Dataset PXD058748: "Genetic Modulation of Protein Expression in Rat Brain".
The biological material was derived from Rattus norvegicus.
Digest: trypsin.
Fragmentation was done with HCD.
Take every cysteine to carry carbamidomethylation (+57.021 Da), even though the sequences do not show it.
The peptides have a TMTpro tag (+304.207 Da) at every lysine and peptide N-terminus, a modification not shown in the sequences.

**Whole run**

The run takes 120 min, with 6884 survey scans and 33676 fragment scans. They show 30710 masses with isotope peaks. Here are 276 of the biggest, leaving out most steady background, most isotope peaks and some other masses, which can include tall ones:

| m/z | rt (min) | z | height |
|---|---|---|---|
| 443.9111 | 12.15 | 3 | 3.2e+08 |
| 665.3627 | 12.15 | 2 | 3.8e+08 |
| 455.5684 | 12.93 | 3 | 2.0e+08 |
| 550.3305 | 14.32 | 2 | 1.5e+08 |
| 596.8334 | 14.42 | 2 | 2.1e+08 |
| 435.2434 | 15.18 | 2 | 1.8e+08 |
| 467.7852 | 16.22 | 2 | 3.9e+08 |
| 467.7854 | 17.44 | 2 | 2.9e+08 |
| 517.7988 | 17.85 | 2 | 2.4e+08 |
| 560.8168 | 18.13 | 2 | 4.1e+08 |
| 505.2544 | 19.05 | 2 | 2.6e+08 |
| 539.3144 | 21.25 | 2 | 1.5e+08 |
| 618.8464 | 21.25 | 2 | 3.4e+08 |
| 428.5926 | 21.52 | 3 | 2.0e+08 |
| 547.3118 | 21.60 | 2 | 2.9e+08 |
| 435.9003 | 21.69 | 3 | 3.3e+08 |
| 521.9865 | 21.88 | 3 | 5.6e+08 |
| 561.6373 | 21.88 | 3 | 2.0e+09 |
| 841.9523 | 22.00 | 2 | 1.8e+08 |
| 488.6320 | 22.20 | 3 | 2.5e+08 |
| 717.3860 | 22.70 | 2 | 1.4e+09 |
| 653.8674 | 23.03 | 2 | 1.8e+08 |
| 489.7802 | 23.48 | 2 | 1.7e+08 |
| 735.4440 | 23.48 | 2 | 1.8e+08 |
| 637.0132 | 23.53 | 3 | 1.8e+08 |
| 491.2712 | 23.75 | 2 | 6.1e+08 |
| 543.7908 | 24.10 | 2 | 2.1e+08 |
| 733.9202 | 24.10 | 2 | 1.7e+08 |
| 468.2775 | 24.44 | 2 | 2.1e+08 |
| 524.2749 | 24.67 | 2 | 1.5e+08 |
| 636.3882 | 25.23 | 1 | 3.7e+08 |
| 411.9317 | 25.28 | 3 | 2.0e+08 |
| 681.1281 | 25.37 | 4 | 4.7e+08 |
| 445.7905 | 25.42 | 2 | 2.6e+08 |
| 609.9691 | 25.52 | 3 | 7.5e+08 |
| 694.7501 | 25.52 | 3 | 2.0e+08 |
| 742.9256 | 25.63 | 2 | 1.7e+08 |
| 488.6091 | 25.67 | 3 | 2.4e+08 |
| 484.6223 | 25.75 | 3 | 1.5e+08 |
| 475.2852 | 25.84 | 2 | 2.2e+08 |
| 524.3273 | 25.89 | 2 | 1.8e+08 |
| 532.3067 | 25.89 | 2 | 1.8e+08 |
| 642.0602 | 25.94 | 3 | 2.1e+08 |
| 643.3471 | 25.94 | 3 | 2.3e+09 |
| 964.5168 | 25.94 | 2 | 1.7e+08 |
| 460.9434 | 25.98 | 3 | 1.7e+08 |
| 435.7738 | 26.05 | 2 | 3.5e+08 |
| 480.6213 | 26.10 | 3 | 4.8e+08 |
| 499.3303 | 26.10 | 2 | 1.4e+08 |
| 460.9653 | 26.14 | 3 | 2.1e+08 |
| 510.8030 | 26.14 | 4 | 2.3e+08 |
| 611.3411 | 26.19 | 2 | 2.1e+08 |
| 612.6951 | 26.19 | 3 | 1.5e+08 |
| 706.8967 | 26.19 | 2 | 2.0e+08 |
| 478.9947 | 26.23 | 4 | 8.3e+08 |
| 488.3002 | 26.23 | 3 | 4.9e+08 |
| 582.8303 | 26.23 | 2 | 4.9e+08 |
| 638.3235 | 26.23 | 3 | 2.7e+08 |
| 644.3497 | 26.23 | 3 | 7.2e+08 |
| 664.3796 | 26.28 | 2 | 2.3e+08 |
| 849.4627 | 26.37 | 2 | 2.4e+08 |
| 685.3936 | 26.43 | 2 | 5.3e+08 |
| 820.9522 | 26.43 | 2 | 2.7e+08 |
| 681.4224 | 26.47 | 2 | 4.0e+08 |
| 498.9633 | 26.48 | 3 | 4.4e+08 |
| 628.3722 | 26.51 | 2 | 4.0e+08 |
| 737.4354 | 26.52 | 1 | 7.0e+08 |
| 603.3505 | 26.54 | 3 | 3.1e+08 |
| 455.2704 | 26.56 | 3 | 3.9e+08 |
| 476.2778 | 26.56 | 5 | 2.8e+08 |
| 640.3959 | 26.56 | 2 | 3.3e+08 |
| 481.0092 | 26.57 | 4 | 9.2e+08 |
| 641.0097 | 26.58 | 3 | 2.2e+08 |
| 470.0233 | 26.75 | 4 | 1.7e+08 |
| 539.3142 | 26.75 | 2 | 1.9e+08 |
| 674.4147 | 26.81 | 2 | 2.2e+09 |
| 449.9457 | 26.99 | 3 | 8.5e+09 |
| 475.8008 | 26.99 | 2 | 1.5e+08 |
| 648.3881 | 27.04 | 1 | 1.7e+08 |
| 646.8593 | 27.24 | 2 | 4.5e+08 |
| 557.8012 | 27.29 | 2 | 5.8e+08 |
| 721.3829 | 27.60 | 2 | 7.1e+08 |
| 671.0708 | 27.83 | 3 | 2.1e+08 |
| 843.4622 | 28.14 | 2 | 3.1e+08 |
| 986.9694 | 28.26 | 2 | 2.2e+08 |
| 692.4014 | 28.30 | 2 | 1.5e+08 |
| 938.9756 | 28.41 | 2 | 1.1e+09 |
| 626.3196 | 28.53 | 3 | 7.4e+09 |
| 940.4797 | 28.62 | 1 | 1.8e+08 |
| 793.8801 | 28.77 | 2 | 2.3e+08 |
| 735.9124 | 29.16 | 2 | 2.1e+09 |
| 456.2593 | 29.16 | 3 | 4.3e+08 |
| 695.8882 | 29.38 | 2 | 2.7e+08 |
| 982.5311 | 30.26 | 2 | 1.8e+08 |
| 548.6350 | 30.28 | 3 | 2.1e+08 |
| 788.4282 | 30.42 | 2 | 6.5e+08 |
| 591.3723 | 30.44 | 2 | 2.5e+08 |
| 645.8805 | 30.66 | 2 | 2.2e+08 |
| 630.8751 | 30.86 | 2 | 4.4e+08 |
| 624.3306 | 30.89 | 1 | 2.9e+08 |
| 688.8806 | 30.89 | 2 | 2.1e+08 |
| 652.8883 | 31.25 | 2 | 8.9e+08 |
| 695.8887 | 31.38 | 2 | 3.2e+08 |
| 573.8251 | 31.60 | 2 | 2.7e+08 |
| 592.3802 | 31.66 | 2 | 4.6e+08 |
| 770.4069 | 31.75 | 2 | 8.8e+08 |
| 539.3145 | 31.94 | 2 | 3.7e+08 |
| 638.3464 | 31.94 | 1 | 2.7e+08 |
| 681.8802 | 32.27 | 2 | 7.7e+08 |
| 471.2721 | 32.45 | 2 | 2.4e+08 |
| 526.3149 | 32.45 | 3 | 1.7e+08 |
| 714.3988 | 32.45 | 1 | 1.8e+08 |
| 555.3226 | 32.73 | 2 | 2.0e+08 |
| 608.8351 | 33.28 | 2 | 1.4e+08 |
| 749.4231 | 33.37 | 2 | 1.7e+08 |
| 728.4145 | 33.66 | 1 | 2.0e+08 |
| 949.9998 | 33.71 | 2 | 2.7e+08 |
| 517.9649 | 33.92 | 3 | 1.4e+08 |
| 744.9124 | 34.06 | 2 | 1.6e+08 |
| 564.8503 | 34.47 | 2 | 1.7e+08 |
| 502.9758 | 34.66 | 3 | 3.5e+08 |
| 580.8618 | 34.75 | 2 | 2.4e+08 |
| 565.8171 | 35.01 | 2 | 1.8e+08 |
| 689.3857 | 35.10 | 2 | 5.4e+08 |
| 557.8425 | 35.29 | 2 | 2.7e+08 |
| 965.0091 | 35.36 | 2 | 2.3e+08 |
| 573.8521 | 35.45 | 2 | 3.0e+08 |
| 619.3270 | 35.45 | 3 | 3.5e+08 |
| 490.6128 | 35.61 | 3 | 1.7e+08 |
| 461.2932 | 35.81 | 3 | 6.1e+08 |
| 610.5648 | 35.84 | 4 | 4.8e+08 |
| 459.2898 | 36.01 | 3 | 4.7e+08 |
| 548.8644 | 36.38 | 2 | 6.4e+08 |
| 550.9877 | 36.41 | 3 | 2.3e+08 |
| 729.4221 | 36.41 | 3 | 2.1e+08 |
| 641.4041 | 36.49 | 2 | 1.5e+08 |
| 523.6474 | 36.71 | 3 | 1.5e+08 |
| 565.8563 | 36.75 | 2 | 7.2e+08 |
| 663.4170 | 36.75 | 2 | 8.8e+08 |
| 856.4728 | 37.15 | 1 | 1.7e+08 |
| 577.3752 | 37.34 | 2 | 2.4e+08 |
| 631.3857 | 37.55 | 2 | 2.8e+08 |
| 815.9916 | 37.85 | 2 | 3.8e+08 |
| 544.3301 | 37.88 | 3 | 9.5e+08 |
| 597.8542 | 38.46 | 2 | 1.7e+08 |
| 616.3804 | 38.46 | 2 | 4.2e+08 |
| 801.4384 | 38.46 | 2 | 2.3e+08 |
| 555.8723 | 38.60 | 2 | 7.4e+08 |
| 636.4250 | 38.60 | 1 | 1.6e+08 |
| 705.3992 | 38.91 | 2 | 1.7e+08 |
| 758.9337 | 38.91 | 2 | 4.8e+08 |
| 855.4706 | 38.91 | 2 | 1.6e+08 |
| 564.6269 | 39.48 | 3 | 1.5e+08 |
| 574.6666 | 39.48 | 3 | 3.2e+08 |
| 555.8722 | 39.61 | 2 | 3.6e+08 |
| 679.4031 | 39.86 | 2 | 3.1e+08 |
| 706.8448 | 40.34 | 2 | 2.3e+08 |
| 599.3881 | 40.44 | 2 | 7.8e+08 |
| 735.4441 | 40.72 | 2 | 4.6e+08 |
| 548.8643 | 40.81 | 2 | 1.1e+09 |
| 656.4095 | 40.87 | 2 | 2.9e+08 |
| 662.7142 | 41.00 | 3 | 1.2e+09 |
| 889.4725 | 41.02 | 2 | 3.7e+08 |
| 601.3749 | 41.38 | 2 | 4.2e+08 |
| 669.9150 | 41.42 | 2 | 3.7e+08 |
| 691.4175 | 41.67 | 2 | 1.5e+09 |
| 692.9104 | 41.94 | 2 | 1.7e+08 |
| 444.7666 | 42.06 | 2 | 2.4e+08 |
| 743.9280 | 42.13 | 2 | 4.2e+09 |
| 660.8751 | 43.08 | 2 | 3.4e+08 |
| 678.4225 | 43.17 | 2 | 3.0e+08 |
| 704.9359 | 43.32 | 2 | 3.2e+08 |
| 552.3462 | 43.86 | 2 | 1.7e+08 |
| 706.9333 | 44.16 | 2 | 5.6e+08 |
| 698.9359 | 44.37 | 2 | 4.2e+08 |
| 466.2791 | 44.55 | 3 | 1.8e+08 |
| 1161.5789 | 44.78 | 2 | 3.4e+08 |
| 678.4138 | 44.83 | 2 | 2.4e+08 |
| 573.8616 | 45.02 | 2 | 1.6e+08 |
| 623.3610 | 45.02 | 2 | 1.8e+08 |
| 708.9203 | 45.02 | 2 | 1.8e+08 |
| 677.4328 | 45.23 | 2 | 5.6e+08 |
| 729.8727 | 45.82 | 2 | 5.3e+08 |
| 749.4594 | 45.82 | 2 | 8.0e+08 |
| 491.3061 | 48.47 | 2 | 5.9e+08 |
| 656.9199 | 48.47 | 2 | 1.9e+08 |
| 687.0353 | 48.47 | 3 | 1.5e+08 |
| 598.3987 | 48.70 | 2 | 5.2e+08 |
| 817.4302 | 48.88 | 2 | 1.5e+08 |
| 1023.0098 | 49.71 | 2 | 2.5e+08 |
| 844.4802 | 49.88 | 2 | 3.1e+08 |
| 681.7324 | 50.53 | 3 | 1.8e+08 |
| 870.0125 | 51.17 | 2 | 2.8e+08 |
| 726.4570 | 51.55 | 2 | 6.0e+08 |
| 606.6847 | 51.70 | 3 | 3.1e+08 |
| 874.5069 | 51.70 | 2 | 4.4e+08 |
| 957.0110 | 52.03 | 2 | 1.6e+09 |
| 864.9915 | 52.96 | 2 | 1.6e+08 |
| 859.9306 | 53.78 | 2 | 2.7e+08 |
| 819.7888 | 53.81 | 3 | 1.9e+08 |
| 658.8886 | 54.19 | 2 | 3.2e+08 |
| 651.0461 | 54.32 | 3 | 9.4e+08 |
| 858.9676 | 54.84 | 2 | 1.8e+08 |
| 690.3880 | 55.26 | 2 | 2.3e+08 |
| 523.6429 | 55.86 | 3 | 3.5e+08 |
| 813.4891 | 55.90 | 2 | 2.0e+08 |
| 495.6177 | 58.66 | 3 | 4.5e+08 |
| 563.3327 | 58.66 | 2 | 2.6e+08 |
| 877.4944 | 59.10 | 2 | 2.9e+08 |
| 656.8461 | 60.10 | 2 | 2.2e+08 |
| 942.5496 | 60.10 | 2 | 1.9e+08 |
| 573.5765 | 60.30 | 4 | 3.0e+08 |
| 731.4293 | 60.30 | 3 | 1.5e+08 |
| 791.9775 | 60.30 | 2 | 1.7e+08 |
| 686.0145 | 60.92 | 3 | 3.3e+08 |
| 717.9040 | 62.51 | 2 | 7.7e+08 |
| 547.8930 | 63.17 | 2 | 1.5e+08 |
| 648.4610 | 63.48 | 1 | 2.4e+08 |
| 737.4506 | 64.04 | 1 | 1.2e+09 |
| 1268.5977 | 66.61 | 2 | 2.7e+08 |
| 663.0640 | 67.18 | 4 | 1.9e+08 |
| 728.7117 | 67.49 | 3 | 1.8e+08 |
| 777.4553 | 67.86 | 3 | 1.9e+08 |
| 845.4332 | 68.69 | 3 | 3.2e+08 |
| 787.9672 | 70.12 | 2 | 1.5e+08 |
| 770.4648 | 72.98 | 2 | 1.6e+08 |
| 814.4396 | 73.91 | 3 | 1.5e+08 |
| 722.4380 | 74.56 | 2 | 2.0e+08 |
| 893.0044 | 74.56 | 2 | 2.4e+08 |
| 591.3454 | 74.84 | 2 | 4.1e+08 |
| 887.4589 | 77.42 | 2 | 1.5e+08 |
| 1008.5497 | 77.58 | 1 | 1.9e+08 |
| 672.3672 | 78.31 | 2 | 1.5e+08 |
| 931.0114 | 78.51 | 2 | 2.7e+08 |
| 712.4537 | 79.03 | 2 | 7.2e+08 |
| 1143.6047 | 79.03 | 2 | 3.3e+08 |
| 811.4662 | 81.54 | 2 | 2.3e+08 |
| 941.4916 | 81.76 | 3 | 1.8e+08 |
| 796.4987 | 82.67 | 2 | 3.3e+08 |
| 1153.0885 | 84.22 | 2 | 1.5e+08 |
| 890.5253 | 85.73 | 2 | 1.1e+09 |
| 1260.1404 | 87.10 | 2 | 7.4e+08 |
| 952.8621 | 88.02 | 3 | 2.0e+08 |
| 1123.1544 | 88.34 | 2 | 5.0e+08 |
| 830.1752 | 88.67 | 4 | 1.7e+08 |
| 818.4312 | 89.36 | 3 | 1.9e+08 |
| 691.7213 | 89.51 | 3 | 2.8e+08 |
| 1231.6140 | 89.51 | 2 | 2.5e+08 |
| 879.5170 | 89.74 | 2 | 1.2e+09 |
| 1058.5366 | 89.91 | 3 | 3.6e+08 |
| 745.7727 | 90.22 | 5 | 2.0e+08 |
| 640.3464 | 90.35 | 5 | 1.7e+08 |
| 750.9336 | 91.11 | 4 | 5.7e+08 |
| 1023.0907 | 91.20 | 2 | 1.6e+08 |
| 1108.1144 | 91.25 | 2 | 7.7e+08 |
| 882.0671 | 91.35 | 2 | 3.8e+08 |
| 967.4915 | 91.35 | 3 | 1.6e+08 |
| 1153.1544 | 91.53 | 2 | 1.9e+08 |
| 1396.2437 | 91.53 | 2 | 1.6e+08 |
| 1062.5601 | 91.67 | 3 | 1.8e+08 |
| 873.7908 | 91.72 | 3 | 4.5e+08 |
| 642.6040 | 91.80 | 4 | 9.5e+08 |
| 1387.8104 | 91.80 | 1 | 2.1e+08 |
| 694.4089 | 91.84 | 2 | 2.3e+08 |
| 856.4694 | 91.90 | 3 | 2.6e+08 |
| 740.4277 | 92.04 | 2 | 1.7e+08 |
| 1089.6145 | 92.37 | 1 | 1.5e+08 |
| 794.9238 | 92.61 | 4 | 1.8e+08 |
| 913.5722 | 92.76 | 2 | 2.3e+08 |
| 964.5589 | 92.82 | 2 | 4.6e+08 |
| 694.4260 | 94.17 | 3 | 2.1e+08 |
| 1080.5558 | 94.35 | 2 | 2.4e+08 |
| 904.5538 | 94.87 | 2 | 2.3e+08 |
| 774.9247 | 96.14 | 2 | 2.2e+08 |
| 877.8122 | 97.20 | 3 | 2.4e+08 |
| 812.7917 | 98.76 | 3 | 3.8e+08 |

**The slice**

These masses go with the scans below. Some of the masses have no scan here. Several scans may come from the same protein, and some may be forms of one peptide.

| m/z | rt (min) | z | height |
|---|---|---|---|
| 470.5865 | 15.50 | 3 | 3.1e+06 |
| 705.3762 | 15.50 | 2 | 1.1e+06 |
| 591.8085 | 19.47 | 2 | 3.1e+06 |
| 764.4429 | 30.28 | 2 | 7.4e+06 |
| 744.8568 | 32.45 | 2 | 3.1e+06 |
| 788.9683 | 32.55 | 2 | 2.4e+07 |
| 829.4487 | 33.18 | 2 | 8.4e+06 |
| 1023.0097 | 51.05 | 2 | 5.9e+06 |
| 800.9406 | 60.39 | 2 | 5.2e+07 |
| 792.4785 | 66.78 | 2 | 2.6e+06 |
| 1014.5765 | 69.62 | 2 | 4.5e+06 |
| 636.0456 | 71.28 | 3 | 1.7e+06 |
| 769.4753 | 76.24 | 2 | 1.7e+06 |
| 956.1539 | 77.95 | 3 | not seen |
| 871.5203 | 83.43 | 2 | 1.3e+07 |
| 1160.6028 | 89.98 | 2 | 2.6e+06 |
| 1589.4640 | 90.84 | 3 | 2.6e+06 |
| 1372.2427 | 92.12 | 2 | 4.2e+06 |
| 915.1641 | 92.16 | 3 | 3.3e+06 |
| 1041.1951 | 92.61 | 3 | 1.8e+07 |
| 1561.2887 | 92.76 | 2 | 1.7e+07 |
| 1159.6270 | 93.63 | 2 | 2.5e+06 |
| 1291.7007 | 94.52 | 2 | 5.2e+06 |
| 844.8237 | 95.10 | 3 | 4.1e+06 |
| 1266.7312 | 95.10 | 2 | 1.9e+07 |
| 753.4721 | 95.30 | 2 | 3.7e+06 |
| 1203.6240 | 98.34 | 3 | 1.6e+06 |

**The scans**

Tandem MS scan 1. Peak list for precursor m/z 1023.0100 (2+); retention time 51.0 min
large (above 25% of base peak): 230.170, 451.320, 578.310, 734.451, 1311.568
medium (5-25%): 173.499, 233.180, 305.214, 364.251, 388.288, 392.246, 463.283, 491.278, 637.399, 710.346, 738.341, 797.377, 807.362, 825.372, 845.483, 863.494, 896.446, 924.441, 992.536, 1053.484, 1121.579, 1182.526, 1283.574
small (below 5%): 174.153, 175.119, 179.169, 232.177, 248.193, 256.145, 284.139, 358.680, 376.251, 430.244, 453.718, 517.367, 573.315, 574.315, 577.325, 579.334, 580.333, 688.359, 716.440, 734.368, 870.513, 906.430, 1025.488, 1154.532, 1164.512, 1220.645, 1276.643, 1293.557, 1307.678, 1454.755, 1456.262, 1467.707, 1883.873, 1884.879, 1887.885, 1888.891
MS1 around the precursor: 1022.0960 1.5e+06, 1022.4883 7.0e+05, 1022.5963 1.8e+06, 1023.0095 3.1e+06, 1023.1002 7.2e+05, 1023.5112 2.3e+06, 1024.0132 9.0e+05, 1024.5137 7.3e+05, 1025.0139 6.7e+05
Potential peptides:
  SADCSVEEEPWK: near certain
Source protein: Excitatory amino acid transporter 2 (Slc1a2, P31596)
Identified fragments:
y1 451.32
y2 637.40
y3 734.45
y4 863.49
y5 992.54
y6 1121.58
y7 1220.65
y8 1307.68
y9 1467.71
b1 392.25
b2 463.28
b3 578.31
b4 738.34
b5 825.37
b6 924.44
b7 1053.48
b8 1182.53
b9 1311.57
y3-H2O 716.44
y4-H2O 845.48
b5-H2O 807.36
b6-H2O 906.43
b8-H2O 1164.51
b9-H2O 1293.56
a1 364.25
a4 710.35
a5 797.38
a6 896.45
a7 1025.49
a8 1154.53
a9 1283.57
PW-CO internal 256.15
PW internal 284.14
whole tag 305.21

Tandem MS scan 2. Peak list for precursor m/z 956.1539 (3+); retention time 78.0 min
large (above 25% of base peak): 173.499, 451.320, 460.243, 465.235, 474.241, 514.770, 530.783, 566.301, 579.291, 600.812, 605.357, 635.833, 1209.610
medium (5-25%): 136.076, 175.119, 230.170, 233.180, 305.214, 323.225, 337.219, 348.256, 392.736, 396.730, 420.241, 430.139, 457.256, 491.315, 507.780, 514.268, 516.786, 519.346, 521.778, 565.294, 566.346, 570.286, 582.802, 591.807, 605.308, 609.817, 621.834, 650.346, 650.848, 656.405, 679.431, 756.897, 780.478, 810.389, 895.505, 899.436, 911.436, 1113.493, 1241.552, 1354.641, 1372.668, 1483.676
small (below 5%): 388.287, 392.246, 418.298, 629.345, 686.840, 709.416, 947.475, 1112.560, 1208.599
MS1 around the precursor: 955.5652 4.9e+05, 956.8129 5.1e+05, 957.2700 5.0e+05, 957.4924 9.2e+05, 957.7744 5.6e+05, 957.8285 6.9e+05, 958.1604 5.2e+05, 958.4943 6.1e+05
Potential peptides:
  SVNSM(ox)DGLASVLYPGCDTLDK: near certain
Source protein: Fatty acid CoA ligase Acsl3 (Acsl3, Q63151)
Identified fragments:
y1 451.32
y2 566.35
y3 679.43
y4 780.48
y5 895.51
y7 1112.56
y8 1209.61
y8++ 605.31
y9 1372.67
y9++ 686.84
b1 392.25
b2 491.32
b3 605.36
b7-CH4SO 947.48
immonium Y 136.08
whole tag 305.21
Likely also present: TIHQEDELIEIQSDTGTWYQR (3+), giving y1 175.12, b2 519.35, b3 656.41, y6 810.39, y7 911.44, y9 1113.49, y10 1241.55, y11 1354.64, y12 1483.68

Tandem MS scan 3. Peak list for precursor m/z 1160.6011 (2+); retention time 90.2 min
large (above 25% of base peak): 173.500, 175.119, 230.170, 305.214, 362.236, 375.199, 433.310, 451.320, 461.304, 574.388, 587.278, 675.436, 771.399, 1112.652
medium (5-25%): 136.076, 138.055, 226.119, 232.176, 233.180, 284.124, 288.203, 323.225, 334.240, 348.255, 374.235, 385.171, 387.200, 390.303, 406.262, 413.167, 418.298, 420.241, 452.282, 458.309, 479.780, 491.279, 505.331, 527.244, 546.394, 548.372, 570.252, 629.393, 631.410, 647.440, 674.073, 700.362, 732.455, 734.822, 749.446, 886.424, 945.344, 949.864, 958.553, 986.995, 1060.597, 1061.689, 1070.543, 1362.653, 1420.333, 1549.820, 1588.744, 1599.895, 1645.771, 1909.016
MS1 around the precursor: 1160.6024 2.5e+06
Potential peptides:
  GVLTGPEYEALDALPDAER: near certain
Source protein: Nucleolar protein 3 (Nol3, Q62881)
Identified fragments:
y1 175.12
y3 375.20
y5 587.28
y6 700.36
y7 771.40
y8 886.42
y10 1070.54
y12 1362.65
y14 1588.74
y15 1645.77
b1 362.24
b2 461.30
b3 574.39
b4 675.44
b5 732.46
b7 958.55
b12 1549.82
y5-NH3 570.25
a1 334.24
a2 433.31
a3 546.39
a4 647.44
GPE internal 284.12
TGPE internal 385.17
PDAE internal 413.17
immonium Y 136.08
whole tag 305.21

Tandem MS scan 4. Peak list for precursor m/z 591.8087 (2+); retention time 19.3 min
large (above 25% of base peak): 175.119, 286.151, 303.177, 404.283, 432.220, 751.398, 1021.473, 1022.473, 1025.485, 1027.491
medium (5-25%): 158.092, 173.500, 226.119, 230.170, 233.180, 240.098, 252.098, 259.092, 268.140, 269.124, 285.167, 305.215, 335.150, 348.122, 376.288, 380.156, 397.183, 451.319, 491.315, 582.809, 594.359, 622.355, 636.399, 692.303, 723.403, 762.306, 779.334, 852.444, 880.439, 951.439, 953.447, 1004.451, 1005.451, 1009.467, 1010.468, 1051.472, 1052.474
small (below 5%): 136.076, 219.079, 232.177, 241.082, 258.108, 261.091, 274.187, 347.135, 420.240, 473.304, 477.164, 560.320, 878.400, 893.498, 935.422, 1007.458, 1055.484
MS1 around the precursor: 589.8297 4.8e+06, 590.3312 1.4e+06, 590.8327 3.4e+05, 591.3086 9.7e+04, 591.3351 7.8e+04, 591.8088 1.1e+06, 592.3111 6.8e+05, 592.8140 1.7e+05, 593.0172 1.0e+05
Potential peptides:
  VSMEEQR: near certain
Source protein: 26S proteasome non-ATPase regulatory subunit 4 (Psmd4, A6K2U1)
Identified fragments:
y1 175.12
y2 303.18
y3 432.22
y5 692.30
y6 779.33
b1 404.28
b2 491.32
b3 622.36
b4 751.40
b5 880.44
y1-NH3 158.09
y2-H2O 285.17
y2-NH3 286.15
y6-NH3 762.31
b2-H2O 473.30
a1 376.29
a3 594.36
a4 723.40
a5 852.44
prec-H2O++ 582.81
SM internal 219.08
EQ-H2O internal 240.10
EE-H2O internal 241.08
EQ internal 258.11
EE internal 259.09
ME internal 261.09
SME internal 348.12
SMEE internal 477.16
whole tag 305.22

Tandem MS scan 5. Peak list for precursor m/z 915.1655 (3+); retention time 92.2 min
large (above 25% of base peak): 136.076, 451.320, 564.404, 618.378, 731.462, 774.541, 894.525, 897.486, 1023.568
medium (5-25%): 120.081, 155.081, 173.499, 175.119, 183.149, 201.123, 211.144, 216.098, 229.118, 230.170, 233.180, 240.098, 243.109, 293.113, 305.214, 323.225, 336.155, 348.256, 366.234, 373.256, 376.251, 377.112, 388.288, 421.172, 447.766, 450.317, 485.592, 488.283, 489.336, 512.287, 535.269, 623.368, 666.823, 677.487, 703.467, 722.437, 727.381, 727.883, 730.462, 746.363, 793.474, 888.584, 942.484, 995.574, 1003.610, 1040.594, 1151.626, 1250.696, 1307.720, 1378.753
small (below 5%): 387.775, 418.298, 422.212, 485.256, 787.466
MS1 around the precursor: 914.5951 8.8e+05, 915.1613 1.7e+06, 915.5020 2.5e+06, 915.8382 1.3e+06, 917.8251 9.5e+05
Potential peptides:
  AIEIYEQVGANTM(ox)DNPLLK: near certain
Source protein: Beta-soluble NSF attachment protein (Napb, P85969)
Identified fragments:
y1 451.32
y2 564.40
y3 677.49
y4 774.54
y4++ 387.78
y5 888.58
y6 1003.61
b1 376.25
b2 489.34
b3 618.38
b4 731.46
b5 894.53
b6 1023.57
b7 1151.63
b8 1250.70
b9 1307.72
b10 1378.75
a1 348.26
a4 703.47
a6 995.57
PL-CO internal 183.15
PL internal 211.14
NT internal 216.10
GAN internal 243.11
YE internal 293.11
M(ox)DN internal 377.11
YEQ internal 421.17
immonium Y 136.08
whole tag 305.21

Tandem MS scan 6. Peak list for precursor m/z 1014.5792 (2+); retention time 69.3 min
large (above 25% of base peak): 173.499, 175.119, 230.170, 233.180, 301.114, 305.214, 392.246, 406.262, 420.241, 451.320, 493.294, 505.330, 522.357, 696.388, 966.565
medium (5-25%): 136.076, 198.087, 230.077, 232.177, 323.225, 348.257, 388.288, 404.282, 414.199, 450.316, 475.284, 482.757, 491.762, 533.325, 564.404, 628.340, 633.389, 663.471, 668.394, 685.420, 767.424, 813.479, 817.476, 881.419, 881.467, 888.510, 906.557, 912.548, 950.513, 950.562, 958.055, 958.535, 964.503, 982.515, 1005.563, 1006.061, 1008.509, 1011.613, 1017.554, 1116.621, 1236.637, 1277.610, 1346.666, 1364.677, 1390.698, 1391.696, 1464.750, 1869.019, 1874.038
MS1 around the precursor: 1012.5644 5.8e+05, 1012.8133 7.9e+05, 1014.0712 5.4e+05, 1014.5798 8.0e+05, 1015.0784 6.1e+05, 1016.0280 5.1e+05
Potential peptides:
  TSPLNAEVVQYAK: near certain
Source protein: F-box/LRR-repeat protein 4 (Fbxl4, F7FMX3)
Identified fragments:
y1 451.32
y2 522.36
y3 685.42
y4 813.48
y5 912.55
y6 1011.61
b1 406.26
b2 493.29
b5 817.48
b6 888.51
b7 1017.55
b8 1116.62
y2-NH3 505.33
y3-NH3 668.39
b2-H2O 475.28
NAEV internal 414.20
immonium Y 136.08
whole tag 305.21

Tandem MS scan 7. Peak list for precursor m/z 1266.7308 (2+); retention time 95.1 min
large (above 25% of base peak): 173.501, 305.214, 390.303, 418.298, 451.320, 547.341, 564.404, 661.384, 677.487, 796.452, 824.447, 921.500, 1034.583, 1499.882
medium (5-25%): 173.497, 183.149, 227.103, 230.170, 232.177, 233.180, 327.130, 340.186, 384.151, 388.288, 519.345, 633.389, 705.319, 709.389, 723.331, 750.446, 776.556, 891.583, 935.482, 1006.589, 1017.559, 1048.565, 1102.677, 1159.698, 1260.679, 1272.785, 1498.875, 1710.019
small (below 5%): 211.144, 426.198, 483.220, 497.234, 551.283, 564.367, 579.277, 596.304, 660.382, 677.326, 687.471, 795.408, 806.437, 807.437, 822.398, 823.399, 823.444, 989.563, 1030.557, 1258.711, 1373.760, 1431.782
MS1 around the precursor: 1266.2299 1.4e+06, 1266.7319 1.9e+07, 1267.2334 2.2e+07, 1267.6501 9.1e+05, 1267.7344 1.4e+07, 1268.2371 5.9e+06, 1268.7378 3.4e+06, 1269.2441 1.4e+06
Potential peptides:
  LENYPIPELGPNDVLLK: near certain
Source protein: Sorbitol dehydrogenase (Sord, P27867)
Identified fragments:
y1 451.32
y2 564.40
y3 677.49
y4 776.56
y5 891.58
y7 1102.68
y8 1159.70
y9 1272.79
y11 1498.88
b1 418.30
b2 547.34
b3 661.38
b4 824.45
b5 921.50
b6 1034.58
b8 1260.68
b9 1373.76
b4-H2O 806.44
b6-NH3 1017.56
a1 390.30
a2 519.35
a3 633.39
a4 796.45
a6 1006.59
PI-CO internal 183.15
PI internal 211.14
PE internal 227.10
PND internal 327.13
IPE internal 340.19
GPND internal 384.15
PNDV internal 426.20
whole tag 305.21
b4-H2O M+1 807.44

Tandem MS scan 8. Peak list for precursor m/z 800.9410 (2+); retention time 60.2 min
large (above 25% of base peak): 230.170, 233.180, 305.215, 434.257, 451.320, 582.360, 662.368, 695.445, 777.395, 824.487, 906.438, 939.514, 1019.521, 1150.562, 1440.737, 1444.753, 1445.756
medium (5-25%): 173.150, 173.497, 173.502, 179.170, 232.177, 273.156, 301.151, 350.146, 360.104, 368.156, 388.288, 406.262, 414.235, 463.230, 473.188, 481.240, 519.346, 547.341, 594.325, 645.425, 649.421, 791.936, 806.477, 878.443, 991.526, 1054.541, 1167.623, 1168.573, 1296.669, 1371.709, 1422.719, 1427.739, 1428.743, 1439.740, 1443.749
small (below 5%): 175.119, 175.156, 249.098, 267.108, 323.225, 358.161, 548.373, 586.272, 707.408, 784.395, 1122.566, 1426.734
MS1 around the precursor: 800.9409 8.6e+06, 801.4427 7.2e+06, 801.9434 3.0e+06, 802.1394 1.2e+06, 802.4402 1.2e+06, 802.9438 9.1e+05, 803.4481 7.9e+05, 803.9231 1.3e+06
Potential peptides:
  ELDDELMK: near certain
Source protein: Ketimine reductase mu-crystallin (Crym, Q9QYU4)
Identified fragments:
y1 451.32
y2 582.36
y3 695.45
y4 824.49
y5 939.51
y6 1054.54
y7 1167.62
b1 434.26
b2 547.34
b3 662.37
b4 777.40
b5 906.44
b6 1019.52
b7 1150.56
y4-H2O 806.48
a1 406.26
a2 519.35
a5 878.44
a6 991.53
a7 1122.57
prec-H2O++ 791.94
DEL internal 358.16
DDE internal 360.10
LDDE internal 473.19
whole tag 305.22

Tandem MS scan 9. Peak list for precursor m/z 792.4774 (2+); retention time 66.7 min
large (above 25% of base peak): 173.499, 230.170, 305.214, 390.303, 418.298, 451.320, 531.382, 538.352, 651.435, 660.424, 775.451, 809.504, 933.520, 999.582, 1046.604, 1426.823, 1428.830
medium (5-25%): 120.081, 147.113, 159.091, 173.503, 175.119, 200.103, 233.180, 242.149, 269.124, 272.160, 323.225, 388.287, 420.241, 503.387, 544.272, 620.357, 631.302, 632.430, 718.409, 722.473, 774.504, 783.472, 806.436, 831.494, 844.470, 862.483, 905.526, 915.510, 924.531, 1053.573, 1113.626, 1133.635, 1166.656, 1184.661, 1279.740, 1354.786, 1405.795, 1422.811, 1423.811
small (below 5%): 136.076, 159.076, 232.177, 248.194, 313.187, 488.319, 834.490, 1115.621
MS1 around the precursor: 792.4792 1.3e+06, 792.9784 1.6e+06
Potential peptides:
  LLEDSALSK: near certain
Source protein: SWI/SNF related, matrix associated, actin dependent regulator of chromatin, subfamily d, member 1 (Smarcd1, D3ZBS9)
Identified fragments:
y1 451.32
y2 538.35
y3 651.44
y4 722.47
y5 809.50
y6 924.53
y7 1053.57
y8 1166.66
b1 418.30
b2 531.38
b3 660.42
b4 775.45
b5 862.48
b6 933.52
b7 1046.60
b8 1133.64
b5-H2O 844.47
b6-H2O 915.51
b8-H2O 1115.62
a1 390.30
a2 503.39
a3 632.43
a5 834.49
a6 905.53
prec-H2O++ 783.47
SA internal 159.08
SAL internal 272.16
whole tag 305.21

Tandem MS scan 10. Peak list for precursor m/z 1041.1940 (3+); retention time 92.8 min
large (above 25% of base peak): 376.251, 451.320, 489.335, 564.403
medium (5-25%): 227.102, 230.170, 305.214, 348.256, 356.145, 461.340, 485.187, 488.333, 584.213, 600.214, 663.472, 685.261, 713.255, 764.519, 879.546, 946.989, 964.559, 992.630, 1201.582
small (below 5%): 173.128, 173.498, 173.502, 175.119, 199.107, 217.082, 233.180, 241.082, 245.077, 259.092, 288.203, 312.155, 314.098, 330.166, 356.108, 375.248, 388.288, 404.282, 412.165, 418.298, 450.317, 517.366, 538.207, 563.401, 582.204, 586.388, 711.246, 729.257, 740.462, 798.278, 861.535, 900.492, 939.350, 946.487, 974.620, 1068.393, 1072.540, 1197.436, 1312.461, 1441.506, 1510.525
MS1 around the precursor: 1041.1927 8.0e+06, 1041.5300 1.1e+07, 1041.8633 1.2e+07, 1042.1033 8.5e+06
Potential peptides:
  AIPPGCGDEPEEEDESILDTVIK: near certain
Source protein: Complexin-1 (Cplx1, P63041)
Identified fragments:
y1 451.32
y2 564.40
y3 663.47
y4 764.52
y5 879.55
y6 992.63
b1 376.25
b2 489.34
b3 586.39
b5 740.46
b6 900.49
b8 1072.54
b9 1201.58
y5-H2O 861.54
y6-H2O 974.62
a1 348.26
a2 461.34
EP-CO internal 199.11
ES internal 217.08
EP internal 227.10
EE-H2O internal 241.08
DE internal 245.08
EE internal 259.09
ESI-H2O internal 312.16
ESI internal 330.17
EPE internal 356.15
PPGC internal 412.17
EPEE internal 485.19
PPGCGD internal 584.21
PEEED internal 600.21
PEEEDE internal 729.26
whole tag 305.21

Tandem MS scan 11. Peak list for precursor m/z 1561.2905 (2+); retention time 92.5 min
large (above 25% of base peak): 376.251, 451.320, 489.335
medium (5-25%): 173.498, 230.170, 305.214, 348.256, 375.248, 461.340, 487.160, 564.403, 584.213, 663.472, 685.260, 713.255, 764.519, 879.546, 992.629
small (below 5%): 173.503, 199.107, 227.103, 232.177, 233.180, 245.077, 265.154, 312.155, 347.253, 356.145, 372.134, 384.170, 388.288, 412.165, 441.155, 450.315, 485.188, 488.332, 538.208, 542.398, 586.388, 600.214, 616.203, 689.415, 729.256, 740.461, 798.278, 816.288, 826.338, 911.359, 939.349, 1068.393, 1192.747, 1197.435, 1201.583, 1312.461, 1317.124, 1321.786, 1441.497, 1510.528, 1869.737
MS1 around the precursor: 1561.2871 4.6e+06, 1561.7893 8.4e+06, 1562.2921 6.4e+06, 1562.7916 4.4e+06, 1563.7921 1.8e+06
Same neutral mass as scan 10, at another charge and at about the same time. The peaks in common include that scan's b5, b9, y1, y2, y3, y4, y5 and y6.
Potential peptides:
  AIPPGCGDEPEEEDESILDTVIK: near certain
Source protein: Complexin-1 (Cplx1, P63041)
Identified fragments:
y1 451.32
y2 564.40
y3 663.47
y4 764.52
y5 879.55
y6 992.63
y8 1192.75
y9 1321.79
y21++ 1317.12
b1 376.25
b2 489.34
b3 586.39
b5 740.46
b9 1201.58
a1 348.26
a2 461.34
EP-CO internal 199.11
EP internal 227.10
DE internal 245.08
EPE internal 356.15
PGCG internal 372.13
PPGC internal 412.17
EPEE internal 485.19
PGCGD internal 487.16
PPGCGD internal 584.21
PEEED internal 600.21
PGCGDE internal 616.20
PEEEDE internal 729.26
whole tag 305.21

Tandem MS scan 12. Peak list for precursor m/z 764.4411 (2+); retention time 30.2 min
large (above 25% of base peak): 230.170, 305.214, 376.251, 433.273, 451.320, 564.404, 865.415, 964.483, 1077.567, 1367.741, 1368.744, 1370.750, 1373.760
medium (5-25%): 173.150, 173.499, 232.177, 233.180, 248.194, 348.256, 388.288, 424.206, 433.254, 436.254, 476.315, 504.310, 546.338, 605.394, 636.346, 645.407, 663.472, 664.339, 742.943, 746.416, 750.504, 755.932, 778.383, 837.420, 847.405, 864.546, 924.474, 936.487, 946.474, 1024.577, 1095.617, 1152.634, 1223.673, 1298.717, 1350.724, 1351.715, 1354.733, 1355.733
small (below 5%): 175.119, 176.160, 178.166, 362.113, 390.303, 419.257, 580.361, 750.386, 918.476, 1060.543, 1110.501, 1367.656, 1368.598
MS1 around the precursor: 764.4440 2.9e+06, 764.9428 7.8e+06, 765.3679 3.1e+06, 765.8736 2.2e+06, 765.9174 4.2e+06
Potential peptides:
  AGACNSVIK: near certain
Source protein: Sarcoplasmic/endoplasmic reticulum calcium ATPase 3 (Atp2a3, P18596)
Identified fragments:
y1 451.32
y2 564.40
y3 663.47
y4 750.50
y5 864.55
y6 1024.58
y7 1095.62
y8 1152.63
b1 376.25
b2 433.27
b3 504.31
b4 664.34
b5 778.38
b6 865.42
b7 964.48
b8 1077.57
b6-H2O 847.41
b7-H2O 946.47
b8-NH3 1060.54
a1 348.26
a3 476.32
a4 636.35
a5 750.39
a6 837.42
a7 936.49
prec-NH3++ 755.93
CNS internal 362.11
whole tag 305.21

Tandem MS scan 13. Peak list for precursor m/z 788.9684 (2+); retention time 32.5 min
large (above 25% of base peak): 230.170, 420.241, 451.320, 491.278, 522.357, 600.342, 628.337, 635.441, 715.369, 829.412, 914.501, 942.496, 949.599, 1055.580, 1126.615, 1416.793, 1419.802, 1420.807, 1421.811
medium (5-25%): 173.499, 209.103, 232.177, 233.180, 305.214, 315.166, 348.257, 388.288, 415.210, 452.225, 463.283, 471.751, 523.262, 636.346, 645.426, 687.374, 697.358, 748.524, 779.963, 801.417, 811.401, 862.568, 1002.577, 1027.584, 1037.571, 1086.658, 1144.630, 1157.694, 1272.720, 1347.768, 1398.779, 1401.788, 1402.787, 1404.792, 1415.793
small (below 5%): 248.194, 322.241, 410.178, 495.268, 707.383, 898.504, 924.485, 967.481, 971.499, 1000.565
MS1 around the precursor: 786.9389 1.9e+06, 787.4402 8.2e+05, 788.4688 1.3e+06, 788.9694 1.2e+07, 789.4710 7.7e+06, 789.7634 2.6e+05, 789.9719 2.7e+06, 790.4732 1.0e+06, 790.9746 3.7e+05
Potential peptides:
  DAHSNLLAK: near certain
Source protein: Glioblastoma amplified sequence (Nipsnap2, Q5RK08)
Identified fragments:
y1 451.32
y2 522.36
y3 635.44
y4 748.52
y5 862.57
y6 949.60
y7 1086.66
y8 1157.69
b1 420.24
b2 491.28
b3 628.34
b4 715.37
b5 829.41
b5++ 415.21
b6 942.50
b6++ 471.75
b7 1055.58
b8 1126.62
b4-H2O 697.36
b5-H2O 811.40
b6-H2O 924.49
b7-H2O 1037.57
a2 463.28
a3 600.34
a4 687.37
a5 801.42
a6 914.50
a7 1027.58
prec-H2O++ 779.96
AH internal 209.10
SNL internal 315.17
AHSN internal 410.18
HSNL internal 452.23
whole tag 305.21

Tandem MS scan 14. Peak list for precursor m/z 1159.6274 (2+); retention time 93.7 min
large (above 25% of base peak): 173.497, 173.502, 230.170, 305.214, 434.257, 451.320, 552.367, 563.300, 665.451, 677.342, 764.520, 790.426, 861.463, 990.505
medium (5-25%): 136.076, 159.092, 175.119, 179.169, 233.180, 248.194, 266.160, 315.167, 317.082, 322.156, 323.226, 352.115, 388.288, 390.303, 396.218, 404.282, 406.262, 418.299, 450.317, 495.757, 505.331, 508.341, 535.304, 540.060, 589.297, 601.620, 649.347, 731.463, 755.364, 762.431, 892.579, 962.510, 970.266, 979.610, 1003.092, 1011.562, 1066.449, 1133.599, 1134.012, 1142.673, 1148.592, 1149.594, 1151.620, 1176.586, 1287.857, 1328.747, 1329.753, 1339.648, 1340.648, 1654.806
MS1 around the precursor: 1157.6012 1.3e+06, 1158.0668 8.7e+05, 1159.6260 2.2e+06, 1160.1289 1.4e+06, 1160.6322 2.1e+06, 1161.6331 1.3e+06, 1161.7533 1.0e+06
Potential peptides:
  EENLAEWYSQVITK: near certain
Source protein: Bifunctional glutamate/proline--tRNA ligase (Eprs1, A0A8I6GJ92)
Identified fragments:
y1 451.32
y2 552.37
y3 665.45
y4 764.52
y5 892.58
y6 979.61
y7 1142.67
y8 1328.75
b1 434.26
b2 563.30
b3 677.34
b4 790.43
b5 861.46
b6 990.51
b7 1176.59
b8 1339.65
a1 406.26
a2 535.30
a3 649.35
a4 762.43
a6 962.51
a7 1148.59
SQV internal 315.17
immonium Y 136.08
immonium W 159.09
whole tag 305.21
a7 M+1 1149.59
y8 M+1 1329.75
b8 M+1 1340.65

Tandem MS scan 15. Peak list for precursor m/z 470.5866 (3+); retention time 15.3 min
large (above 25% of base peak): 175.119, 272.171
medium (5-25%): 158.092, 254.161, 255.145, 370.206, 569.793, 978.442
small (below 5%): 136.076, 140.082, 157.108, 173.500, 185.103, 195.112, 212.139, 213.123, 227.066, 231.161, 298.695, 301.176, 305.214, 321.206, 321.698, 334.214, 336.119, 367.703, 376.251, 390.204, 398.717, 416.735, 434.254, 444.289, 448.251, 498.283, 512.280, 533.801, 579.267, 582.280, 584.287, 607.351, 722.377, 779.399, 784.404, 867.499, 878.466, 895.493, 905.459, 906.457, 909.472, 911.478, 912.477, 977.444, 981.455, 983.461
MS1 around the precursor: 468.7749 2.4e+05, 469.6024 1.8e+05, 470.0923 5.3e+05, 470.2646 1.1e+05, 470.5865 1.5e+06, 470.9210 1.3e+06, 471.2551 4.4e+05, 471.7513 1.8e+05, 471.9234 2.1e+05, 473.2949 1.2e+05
Potential peptides:
  RYDGVQDPR: near certain
Source protein: Membrane-associated progesterone receptor component 1 (Pgrmc1, P70580)
Identified fragments:
y1 175.12
y2 272.17
b1++ 231.16
b3++ 370.21
b4++ 398.72
b5 895.49
b5++ 448.25
b6++ 512.28
b7++ 569.79
y1-H2O 157.11
y1-NH3 158.09
y2-H2O 254.16
y2-NH3 255.15
b2-NH3 607.35
b3-NH3 722.38
b4-NH3 779.40
b4-NH3++ 390.20
b5-NH3 878.47
a5 867.50
YDG internal 336.12
immonium Y 136.08
whole tag 305.21

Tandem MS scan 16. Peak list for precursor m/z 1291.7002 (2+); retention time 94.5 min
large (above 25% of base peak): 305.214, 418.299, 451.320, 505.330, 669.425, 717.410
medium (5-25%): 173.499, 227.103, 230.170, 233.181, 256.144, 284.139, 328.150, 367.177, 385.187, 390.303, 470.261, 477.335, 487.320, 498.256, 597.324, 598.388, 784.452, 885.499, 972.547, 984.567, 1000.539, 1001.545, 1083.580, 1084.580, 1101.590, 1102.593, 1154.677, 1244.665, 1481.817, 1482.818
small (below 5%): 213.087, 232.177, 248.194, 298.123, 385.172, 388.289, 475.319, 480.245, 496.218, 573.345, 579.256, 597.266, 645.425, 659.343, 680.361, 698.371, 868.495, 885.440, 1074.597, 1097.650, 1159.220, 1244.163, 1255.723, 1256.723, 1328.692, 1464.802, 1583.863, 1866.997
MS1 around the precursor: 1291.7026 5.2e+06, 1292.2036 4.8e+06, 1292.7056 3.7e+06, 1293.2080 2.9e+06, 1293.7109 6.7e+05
Potential peptides:
  LSPDPWTPETGLVTDAFK: near certain
Source protein: Fatty acid CoA ligase Acsl3 (Acsl3, Q63151)
Identified fragments:
y1 451.32
y2 598.39
y3 669.43
y4 784.45
y5 885.50
y6 984.57
y7 1097.65
y8 1154.68
y9 1255.72
y11 1481.82
b1 418.30
b2 505.33
b4 717.41
b6 1000.54
b7 1101.59
y11-NH3 1464.80
b2-H2O 487.32
b7-H2O 1083.58
a1 390.30
a2 477.34
a6 972.55
PD internal 213.09
PE internal 227.10
PW-CO internal 256.14
PW internal 284.14
TPE internal 328.15
PWT-H2O internal 367.18
PETG internal 385.17
PWT internal 385.19
PDPW internal 496.22
PETGL internal 498.26
PDPWT internal 597.27
PETGLV internal 597.32
whole tag 305.21
b6 M+1 1001.55
b7-H2O M+1 1084.58
b7 M+1 1102.59
y9 M+1 1256.72
y11 M+1 1482.82

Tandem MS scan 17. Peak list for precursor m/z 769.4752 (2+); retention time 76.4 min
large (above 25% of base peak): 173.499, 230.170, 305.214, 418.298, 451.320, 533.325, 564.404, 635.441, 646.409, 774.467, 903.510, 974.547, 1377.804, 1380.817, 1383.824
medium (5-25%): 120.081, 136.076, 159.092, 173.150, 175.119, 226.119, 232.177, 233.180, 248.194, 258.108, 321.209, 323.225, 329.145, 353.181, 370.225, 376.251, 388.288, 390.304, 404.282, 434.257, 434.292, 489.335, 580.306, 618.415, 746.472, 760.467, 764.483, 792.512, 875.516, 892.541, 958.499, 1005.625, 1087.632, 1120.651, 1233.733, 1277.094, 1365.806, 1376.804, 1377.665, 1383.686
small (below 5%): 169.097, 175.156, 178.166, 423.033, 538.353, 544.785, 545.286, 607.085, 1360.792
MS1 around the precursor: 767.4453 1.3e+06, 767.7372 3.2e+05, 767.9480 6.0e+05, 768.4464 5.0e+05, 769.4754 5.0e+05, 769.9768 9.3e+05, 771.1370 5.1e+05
Potential peptides:
  LDIQEALK: near certain
Source protein: SWI/SNF related, matrix associated, actin dependent regulator of chromatin, subfamily d, member 1 (Smarcd1, D3ZBS9)
Identified fragments:
y1 451.32
y2 564.40
y3 635.44
y4 764.48
y5 892.54
y6 1005.63
y7 1120.65
b1 418.30
b2 533.33
b3 646.41
b4 774.47
b5 903.51
b6 974.55
b7 1087.63
y1-NH3 434.29
y4-H2O 746.47
y5-NH3 875.52
a1 390.30
a3 618.42
prec-H2O++ 760.47
QE internal 258.11
QEA internal 329.15
whole tag 305.21

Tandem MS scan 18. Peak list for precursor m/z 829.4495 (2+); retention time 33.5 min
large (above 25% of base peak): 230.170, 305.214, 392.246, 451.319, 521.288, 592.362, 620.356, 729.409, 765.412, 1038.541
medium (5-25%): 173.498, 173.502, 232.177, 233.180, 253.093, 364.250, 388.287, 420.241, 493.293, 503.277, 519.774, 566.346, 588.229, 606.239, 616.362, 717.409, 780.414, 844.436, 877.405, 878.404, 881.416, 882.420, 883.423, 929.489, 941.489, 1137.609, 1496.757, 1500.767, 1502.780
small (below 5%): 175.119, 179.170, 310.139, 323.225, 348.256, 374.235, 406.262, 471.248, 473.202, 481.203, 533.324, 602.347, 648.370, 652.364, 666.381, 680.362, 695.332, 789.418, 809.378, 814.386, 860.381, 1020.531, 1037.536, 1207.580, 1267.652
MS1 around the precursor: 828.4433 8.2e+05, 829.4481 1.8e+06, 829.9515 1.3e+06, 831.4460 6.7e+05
Potential peptides:
  SEVPPDYDK: near certain
Source protein: Similar to 5730405I09Rik protein (Predicted), isoform CRA_b (RGD1565969_predicted, A6KPN3)
Identified fragments:
y1 451.32
y2 566.35
y3 729.41
y4 844.44
y5 941.49
y5++ 471.25
y6 1038.54
y6++ 519.77
y7 1137.61
b1 392.25
b2 521.29
b3 620.36
b4 717.41
b6 929.49
b8 1207.58
y6-H2O 1020.53
b2-H2O 503.28
b3-H2O 602.35
a1 364.25
a2 493.29
a3 592.36
PPD internal 310.14
PPDY internal 473.20
PPDYD internal 588.23
whole tag 305.21

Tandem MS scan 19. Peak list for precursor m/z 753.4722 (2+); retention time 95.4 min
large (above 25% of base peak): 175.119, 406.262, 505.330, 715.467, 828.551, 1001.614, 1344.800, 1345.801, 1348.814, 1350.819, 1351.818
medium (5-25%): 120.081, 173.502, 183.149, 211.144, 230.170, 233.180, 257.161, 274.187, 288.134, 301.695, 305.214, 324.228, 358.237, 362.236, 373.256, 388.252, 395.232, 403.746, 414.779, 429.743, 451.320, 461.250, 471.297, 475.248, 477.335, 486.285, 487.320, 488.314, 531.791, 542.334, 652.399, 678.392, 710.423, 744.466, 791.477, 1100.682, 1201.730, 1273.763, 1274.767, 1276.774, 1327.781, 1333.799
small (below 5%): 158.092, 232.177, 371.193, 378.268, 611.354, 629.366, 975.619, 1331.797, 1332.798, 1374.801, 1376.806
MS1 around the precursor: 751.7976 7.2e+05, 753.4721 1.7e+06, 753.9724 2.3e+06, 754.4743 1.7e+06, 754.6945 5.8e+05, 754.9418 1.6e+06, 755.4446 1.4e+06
Potential peptides:
  TVPLLFASVVR: near certain
Source protein: Arachidonate--CoA ligase (Slc27a4, A6JTS4)
Identified fragments:
y1 175.12
y2 274.19
y3 373.26
y6 678.39
y7 791.48
y9 1001.61
y10 1100.68
b1 406.26
b2 505.33
b4 715.47
b5 828.55
b6 975.62
y1-NH3 158.09
y2-NH3 257.16
y10-NH3++ 542.33
b2-H2O 487.32
a1 378.27
a2 477.34
prec-H2O++ 744.47
PLL internal 324.23
PLLF internal 471.30
PLLFAS internal 629.37
immonium F 120.08
whole tag 305.21

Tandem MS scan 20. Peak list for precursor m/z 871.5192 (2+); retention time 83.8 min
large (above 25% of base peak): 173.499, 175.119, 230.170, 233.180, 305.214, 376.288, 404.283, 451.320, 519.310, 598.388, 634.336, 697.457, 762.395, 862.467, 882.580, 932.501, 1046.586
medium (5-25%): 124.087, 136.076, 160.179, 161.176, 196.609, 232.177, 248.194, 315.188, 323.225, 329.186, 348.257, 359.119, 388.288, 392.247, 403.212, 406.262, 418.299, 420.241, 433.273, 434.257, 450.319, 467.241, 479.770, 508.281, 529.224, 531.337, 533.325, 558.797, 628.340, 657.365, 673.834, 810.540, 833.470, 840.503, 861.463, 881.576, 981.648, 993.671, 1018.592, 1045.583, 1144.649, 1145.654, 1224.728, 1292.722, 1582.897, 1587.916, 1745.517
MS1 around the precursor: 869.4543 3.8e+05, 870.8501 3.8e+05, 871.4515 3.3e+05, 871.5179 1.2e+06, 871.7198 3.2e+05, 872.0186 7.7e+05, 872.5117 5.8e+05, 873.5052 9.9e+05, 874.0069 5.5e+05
Potential peptides:
  VDDQVAIVFK: near certain
Source protein: Serine/threonine-protein phosphatase 2A activator (Ptpa, F7FF51)
Identified fragments:
y1 451.32
y2 598.39
y3 697.46
y4 810.54
y5 881.58
b1 404.28
b2 519.31
b3 634.34
b4 762.40
b5 861.46
b6 932.50
b7 1045.58
b8 1144.65
a1 376.29
a5 833.47
DDQ internal 359.12
whole tag 305.21
b8 M+1 1145.65

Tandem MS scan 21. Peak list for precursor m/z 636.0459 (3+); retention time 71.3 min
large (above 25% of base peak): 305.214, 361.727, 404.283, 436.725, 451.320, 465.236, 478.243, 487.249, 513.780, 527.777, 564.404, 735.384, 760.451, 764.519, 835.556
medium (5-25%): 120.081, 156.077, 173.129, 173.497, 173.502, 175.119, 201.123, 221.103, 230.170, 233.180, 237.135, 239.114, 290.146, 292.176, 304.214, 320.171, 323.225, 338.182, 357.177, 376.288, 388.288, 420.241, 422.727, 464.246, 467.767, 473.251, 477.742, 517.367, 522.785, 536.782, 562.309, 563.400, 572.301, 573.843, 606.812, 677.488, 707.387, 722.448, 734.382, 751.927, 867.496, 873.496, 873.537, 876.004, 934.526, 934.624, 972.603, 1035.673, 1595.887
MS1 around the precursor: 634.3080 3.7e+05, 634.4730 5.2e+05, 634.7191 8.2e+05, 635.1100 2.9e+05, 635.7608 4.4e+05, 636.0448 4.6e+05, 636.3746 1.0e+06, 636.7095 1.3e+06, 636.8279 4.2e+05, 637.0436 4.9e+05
Potential peptides:
  VLQDLVPDDRK: near certain
Source protein: Zinc finger protein 512 (Zfp512, A0A8I6A0X6)
Identified fragments:
y1 451.32
y2++ 304.21
y3 722.45
y3++ 361.73
y5 934.53
y5++ 467.77
y7++ 573.84
y10++ 751.93
b1 404.28
b2 517.37
b4 760.45
b5 873.54
b6 972.60
a1 376.29
LQD internal 357.18
whole tag 305.21

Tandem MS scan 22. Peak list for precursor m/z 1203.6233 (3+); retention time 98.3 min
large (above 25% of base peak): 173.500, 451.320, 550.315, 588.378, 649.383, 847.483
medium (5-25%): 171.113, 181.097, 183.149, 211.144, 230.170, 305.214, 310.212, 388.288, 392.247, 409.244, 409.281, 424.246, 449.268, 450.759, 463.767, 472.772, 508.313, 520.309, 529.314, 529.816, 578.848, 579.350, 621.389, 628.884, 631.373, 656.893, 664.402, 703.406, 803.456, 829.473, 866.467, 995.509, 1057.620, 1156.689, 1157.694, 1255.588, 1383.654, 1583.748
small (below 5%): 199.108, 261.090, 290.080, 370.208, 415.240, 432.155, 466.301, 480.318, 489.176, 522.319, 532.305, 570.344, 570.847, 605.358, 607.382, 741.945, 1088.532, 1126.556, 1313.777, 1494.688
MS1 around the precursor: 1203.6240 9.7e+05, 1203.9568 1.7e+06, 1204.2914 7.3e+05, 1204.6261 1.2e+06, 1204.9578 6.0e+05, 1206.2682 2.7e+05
Potential peptides:
  SGTVPTPLVVGLGAACELAQQEMEYDHK: near certain
Source protein: Cysteine desulfurase (Nfs1, Q99P39)
Identified fragments:
y1 451.32
y2 588.38
y3 703.41
y4 866.47
y5 995.51
y6 1126.56
y7 1255.59
y8 1383.65
b1 392.25
b2 449.27
b3 550.32
b4 649.38
b6 847.48
b8 1057.62
b9 1156.69
y9-NH3 1494.69
b3-H2O 532.31
b4-H2O 631.37
b6-H2O 829.47
a3 522.32
a4 621.39
GL internal 171.11
PT-H2O internal 181.10
PL-CO internal 183.15
PT internal 199.11
PL internal 211.14
EM internal 261.09
CE internal 290.08
PLV internal 310.21
PTPL internal 409.24
PLVV internal 409.28
AACE internal 432.16
PLVVG internal 466.30
PTPLV internal 508.31
PTPLVV internal 607.38
whole tag 305.21

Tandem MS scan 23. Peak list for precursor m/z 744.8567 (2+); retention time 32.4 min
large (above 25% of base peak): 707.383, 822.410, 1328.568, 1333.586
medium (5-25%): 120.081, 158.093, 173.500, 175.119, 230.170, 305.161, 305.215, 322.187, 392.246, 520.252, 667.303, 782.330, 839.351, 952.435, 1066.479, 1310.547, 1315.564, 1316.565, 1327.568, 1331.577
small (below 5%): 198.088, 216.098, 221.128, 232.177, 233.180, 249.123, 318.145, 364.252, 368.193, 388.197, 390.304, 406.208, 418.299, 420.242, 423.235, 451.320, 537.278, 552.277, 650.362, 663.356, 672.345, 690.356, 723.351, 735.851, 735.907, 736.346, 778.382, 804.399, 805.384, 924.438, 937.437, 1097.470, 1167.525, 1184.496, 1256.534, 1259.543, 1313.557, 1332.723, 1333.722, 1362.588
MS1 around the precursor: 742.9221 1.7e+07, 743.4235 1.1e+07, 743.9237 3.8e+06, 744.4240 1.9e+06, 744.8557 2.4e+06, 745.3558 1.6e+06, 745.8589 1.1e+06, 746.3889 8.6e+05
Potential peptides:
  SCDDGLNTFR: near certain
Source protein: Rho GTPase activating protein 23 (Arhgap23, F1M2D4)
Identified fragments:
y1 175.12
y2 322.19
y3 423.24
y4 537.28
y5 650.36
y6 707.38
y7 822.41
y8 937.44
y9 1097.47
b1 392.25
b2 552.28
b3 667.30
b4 782.33
b5 839.35
b6 952.44
b7 1066.48
b8 1167.53
y1-NH3 158.09
y2-NH3 305.16
y3-NH3 406.21
y4-NH3 520.25
y6-NH3 690.36
y7-H2O 804.40
y7-NH3 805.38
a1 364.25
a6 924.44
prec-H2O++ 735.85
prec-NH3++ 736.35
NT-H2O internal 198.09
NT internal 216.10
TF-CO internal 221.13
TF internal 249.12
immonium F 120.08
whole tag 305.22

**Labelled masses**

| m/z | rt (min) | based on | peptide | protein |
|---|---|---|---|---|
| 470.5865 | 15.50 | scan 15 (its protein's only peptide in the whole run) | RYDGVQDPR | Pgrmc1 (rests on one peptide) |
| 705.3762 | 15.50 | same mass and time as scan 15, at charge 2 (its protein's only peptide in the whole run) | RYDGVQDPR | Pgrmc1 (rests on one peptide) |
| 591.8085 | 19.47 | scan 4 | VSMEEQR | Psmd4 |
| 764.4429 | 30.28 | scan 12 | AGACNSVIK | Atp2a3 |
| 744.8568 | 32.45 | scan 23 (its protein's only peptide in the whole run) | SCDDGLNTFR | Arhgap23 (rests on one peptide) |
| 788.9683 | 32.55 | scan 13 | DAHSNLLAK | Nipsnap2 |
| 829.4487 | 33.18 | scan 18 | SEVPPDYDK | Similar to 5730405I09Rik protein (Predicted), isoform CRA_b (A6KPN3) |
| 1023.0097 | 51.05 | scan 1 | SADCSVEEEPWK | Slc1a2 |
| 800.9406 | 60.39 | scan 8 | ELDDELMK | Crym |
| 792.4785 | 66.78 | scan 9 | LLEDSALSK | Smarcd1 |
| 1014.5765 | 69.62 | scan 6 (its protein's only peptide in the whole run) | TSPLNAEVVQYAK | Fbxl4 (rests on one peptide) |
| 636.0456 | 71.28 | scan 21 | VLQDLVPDDRK | Zfp512 |
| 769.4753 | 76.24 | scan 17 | LDIQEALK | Smarcd1 |
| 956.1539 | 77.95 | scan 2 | SVNSM(ox)DGLASVLYPGCDTLDK | Acsl3 |
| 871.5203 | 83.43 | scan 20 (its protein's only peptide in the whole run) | VDDQVAIVFK | Ptpa (rests on one peptide) |
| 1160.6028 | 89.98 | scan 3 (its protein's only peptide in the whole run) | GVLTGPEYEALDALPDAER | Nol3 (rests on one peptide) |
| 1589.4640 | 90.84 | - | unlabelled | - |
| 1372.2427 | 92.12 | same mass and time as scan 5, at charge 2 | AIEIYEQVGANTM(ox)DNPLLK | Napb |
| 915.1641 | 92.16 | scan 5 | AIEIYEQVGANTM(ox)DNPLLK | Napb |
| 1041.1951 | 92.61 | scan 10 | AIPPGCGDEPEEEDESILDTVIK | Cplx1 |
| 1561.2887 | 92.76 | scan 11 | AIPPGCGDEPEEEDESILDTVIK | Cplx1 |
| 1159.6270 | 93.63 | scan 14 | EENLAEWYSQVITK | Eprs1 |
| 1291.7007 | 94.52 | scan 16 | LSPDPWTPETGLVTDAFK | Acsl3 |
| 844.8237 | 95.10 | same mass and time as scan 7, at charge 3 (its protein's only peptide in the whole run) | LENYPIPELGPNDVLLK | Sord (rests on one peptide) |
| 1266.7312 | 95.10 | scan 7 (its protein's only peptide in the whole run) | LENYPIPELGPNDVLLK | Sord (rests on one peptide) |
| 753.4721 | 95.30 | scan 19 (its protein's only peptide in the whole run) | TVPLLFASVVR | Slc27a4 (rests on one peptide) |
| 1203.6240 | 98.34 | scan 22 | SGTVPTPLVVGLGAACELAQQEMEYDHK | Nfs1 |

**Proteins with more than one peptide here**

- Scans 2 and 16: 2 peptides of Fatty acid CoA ligase Acsl3 (Acsl3, Q63151). These scans cover residues 70-90 and 682-699 of its 720 residues.
- Scans 9 and 17: 2 peptides of SWI/SNF related, matrix associated, actin dependent regulator of chromatin, subfamily d, member 1 (Smarcd1, D3ZBS9). These scans cover residues 241-248 and 290-298 of its 590 residues.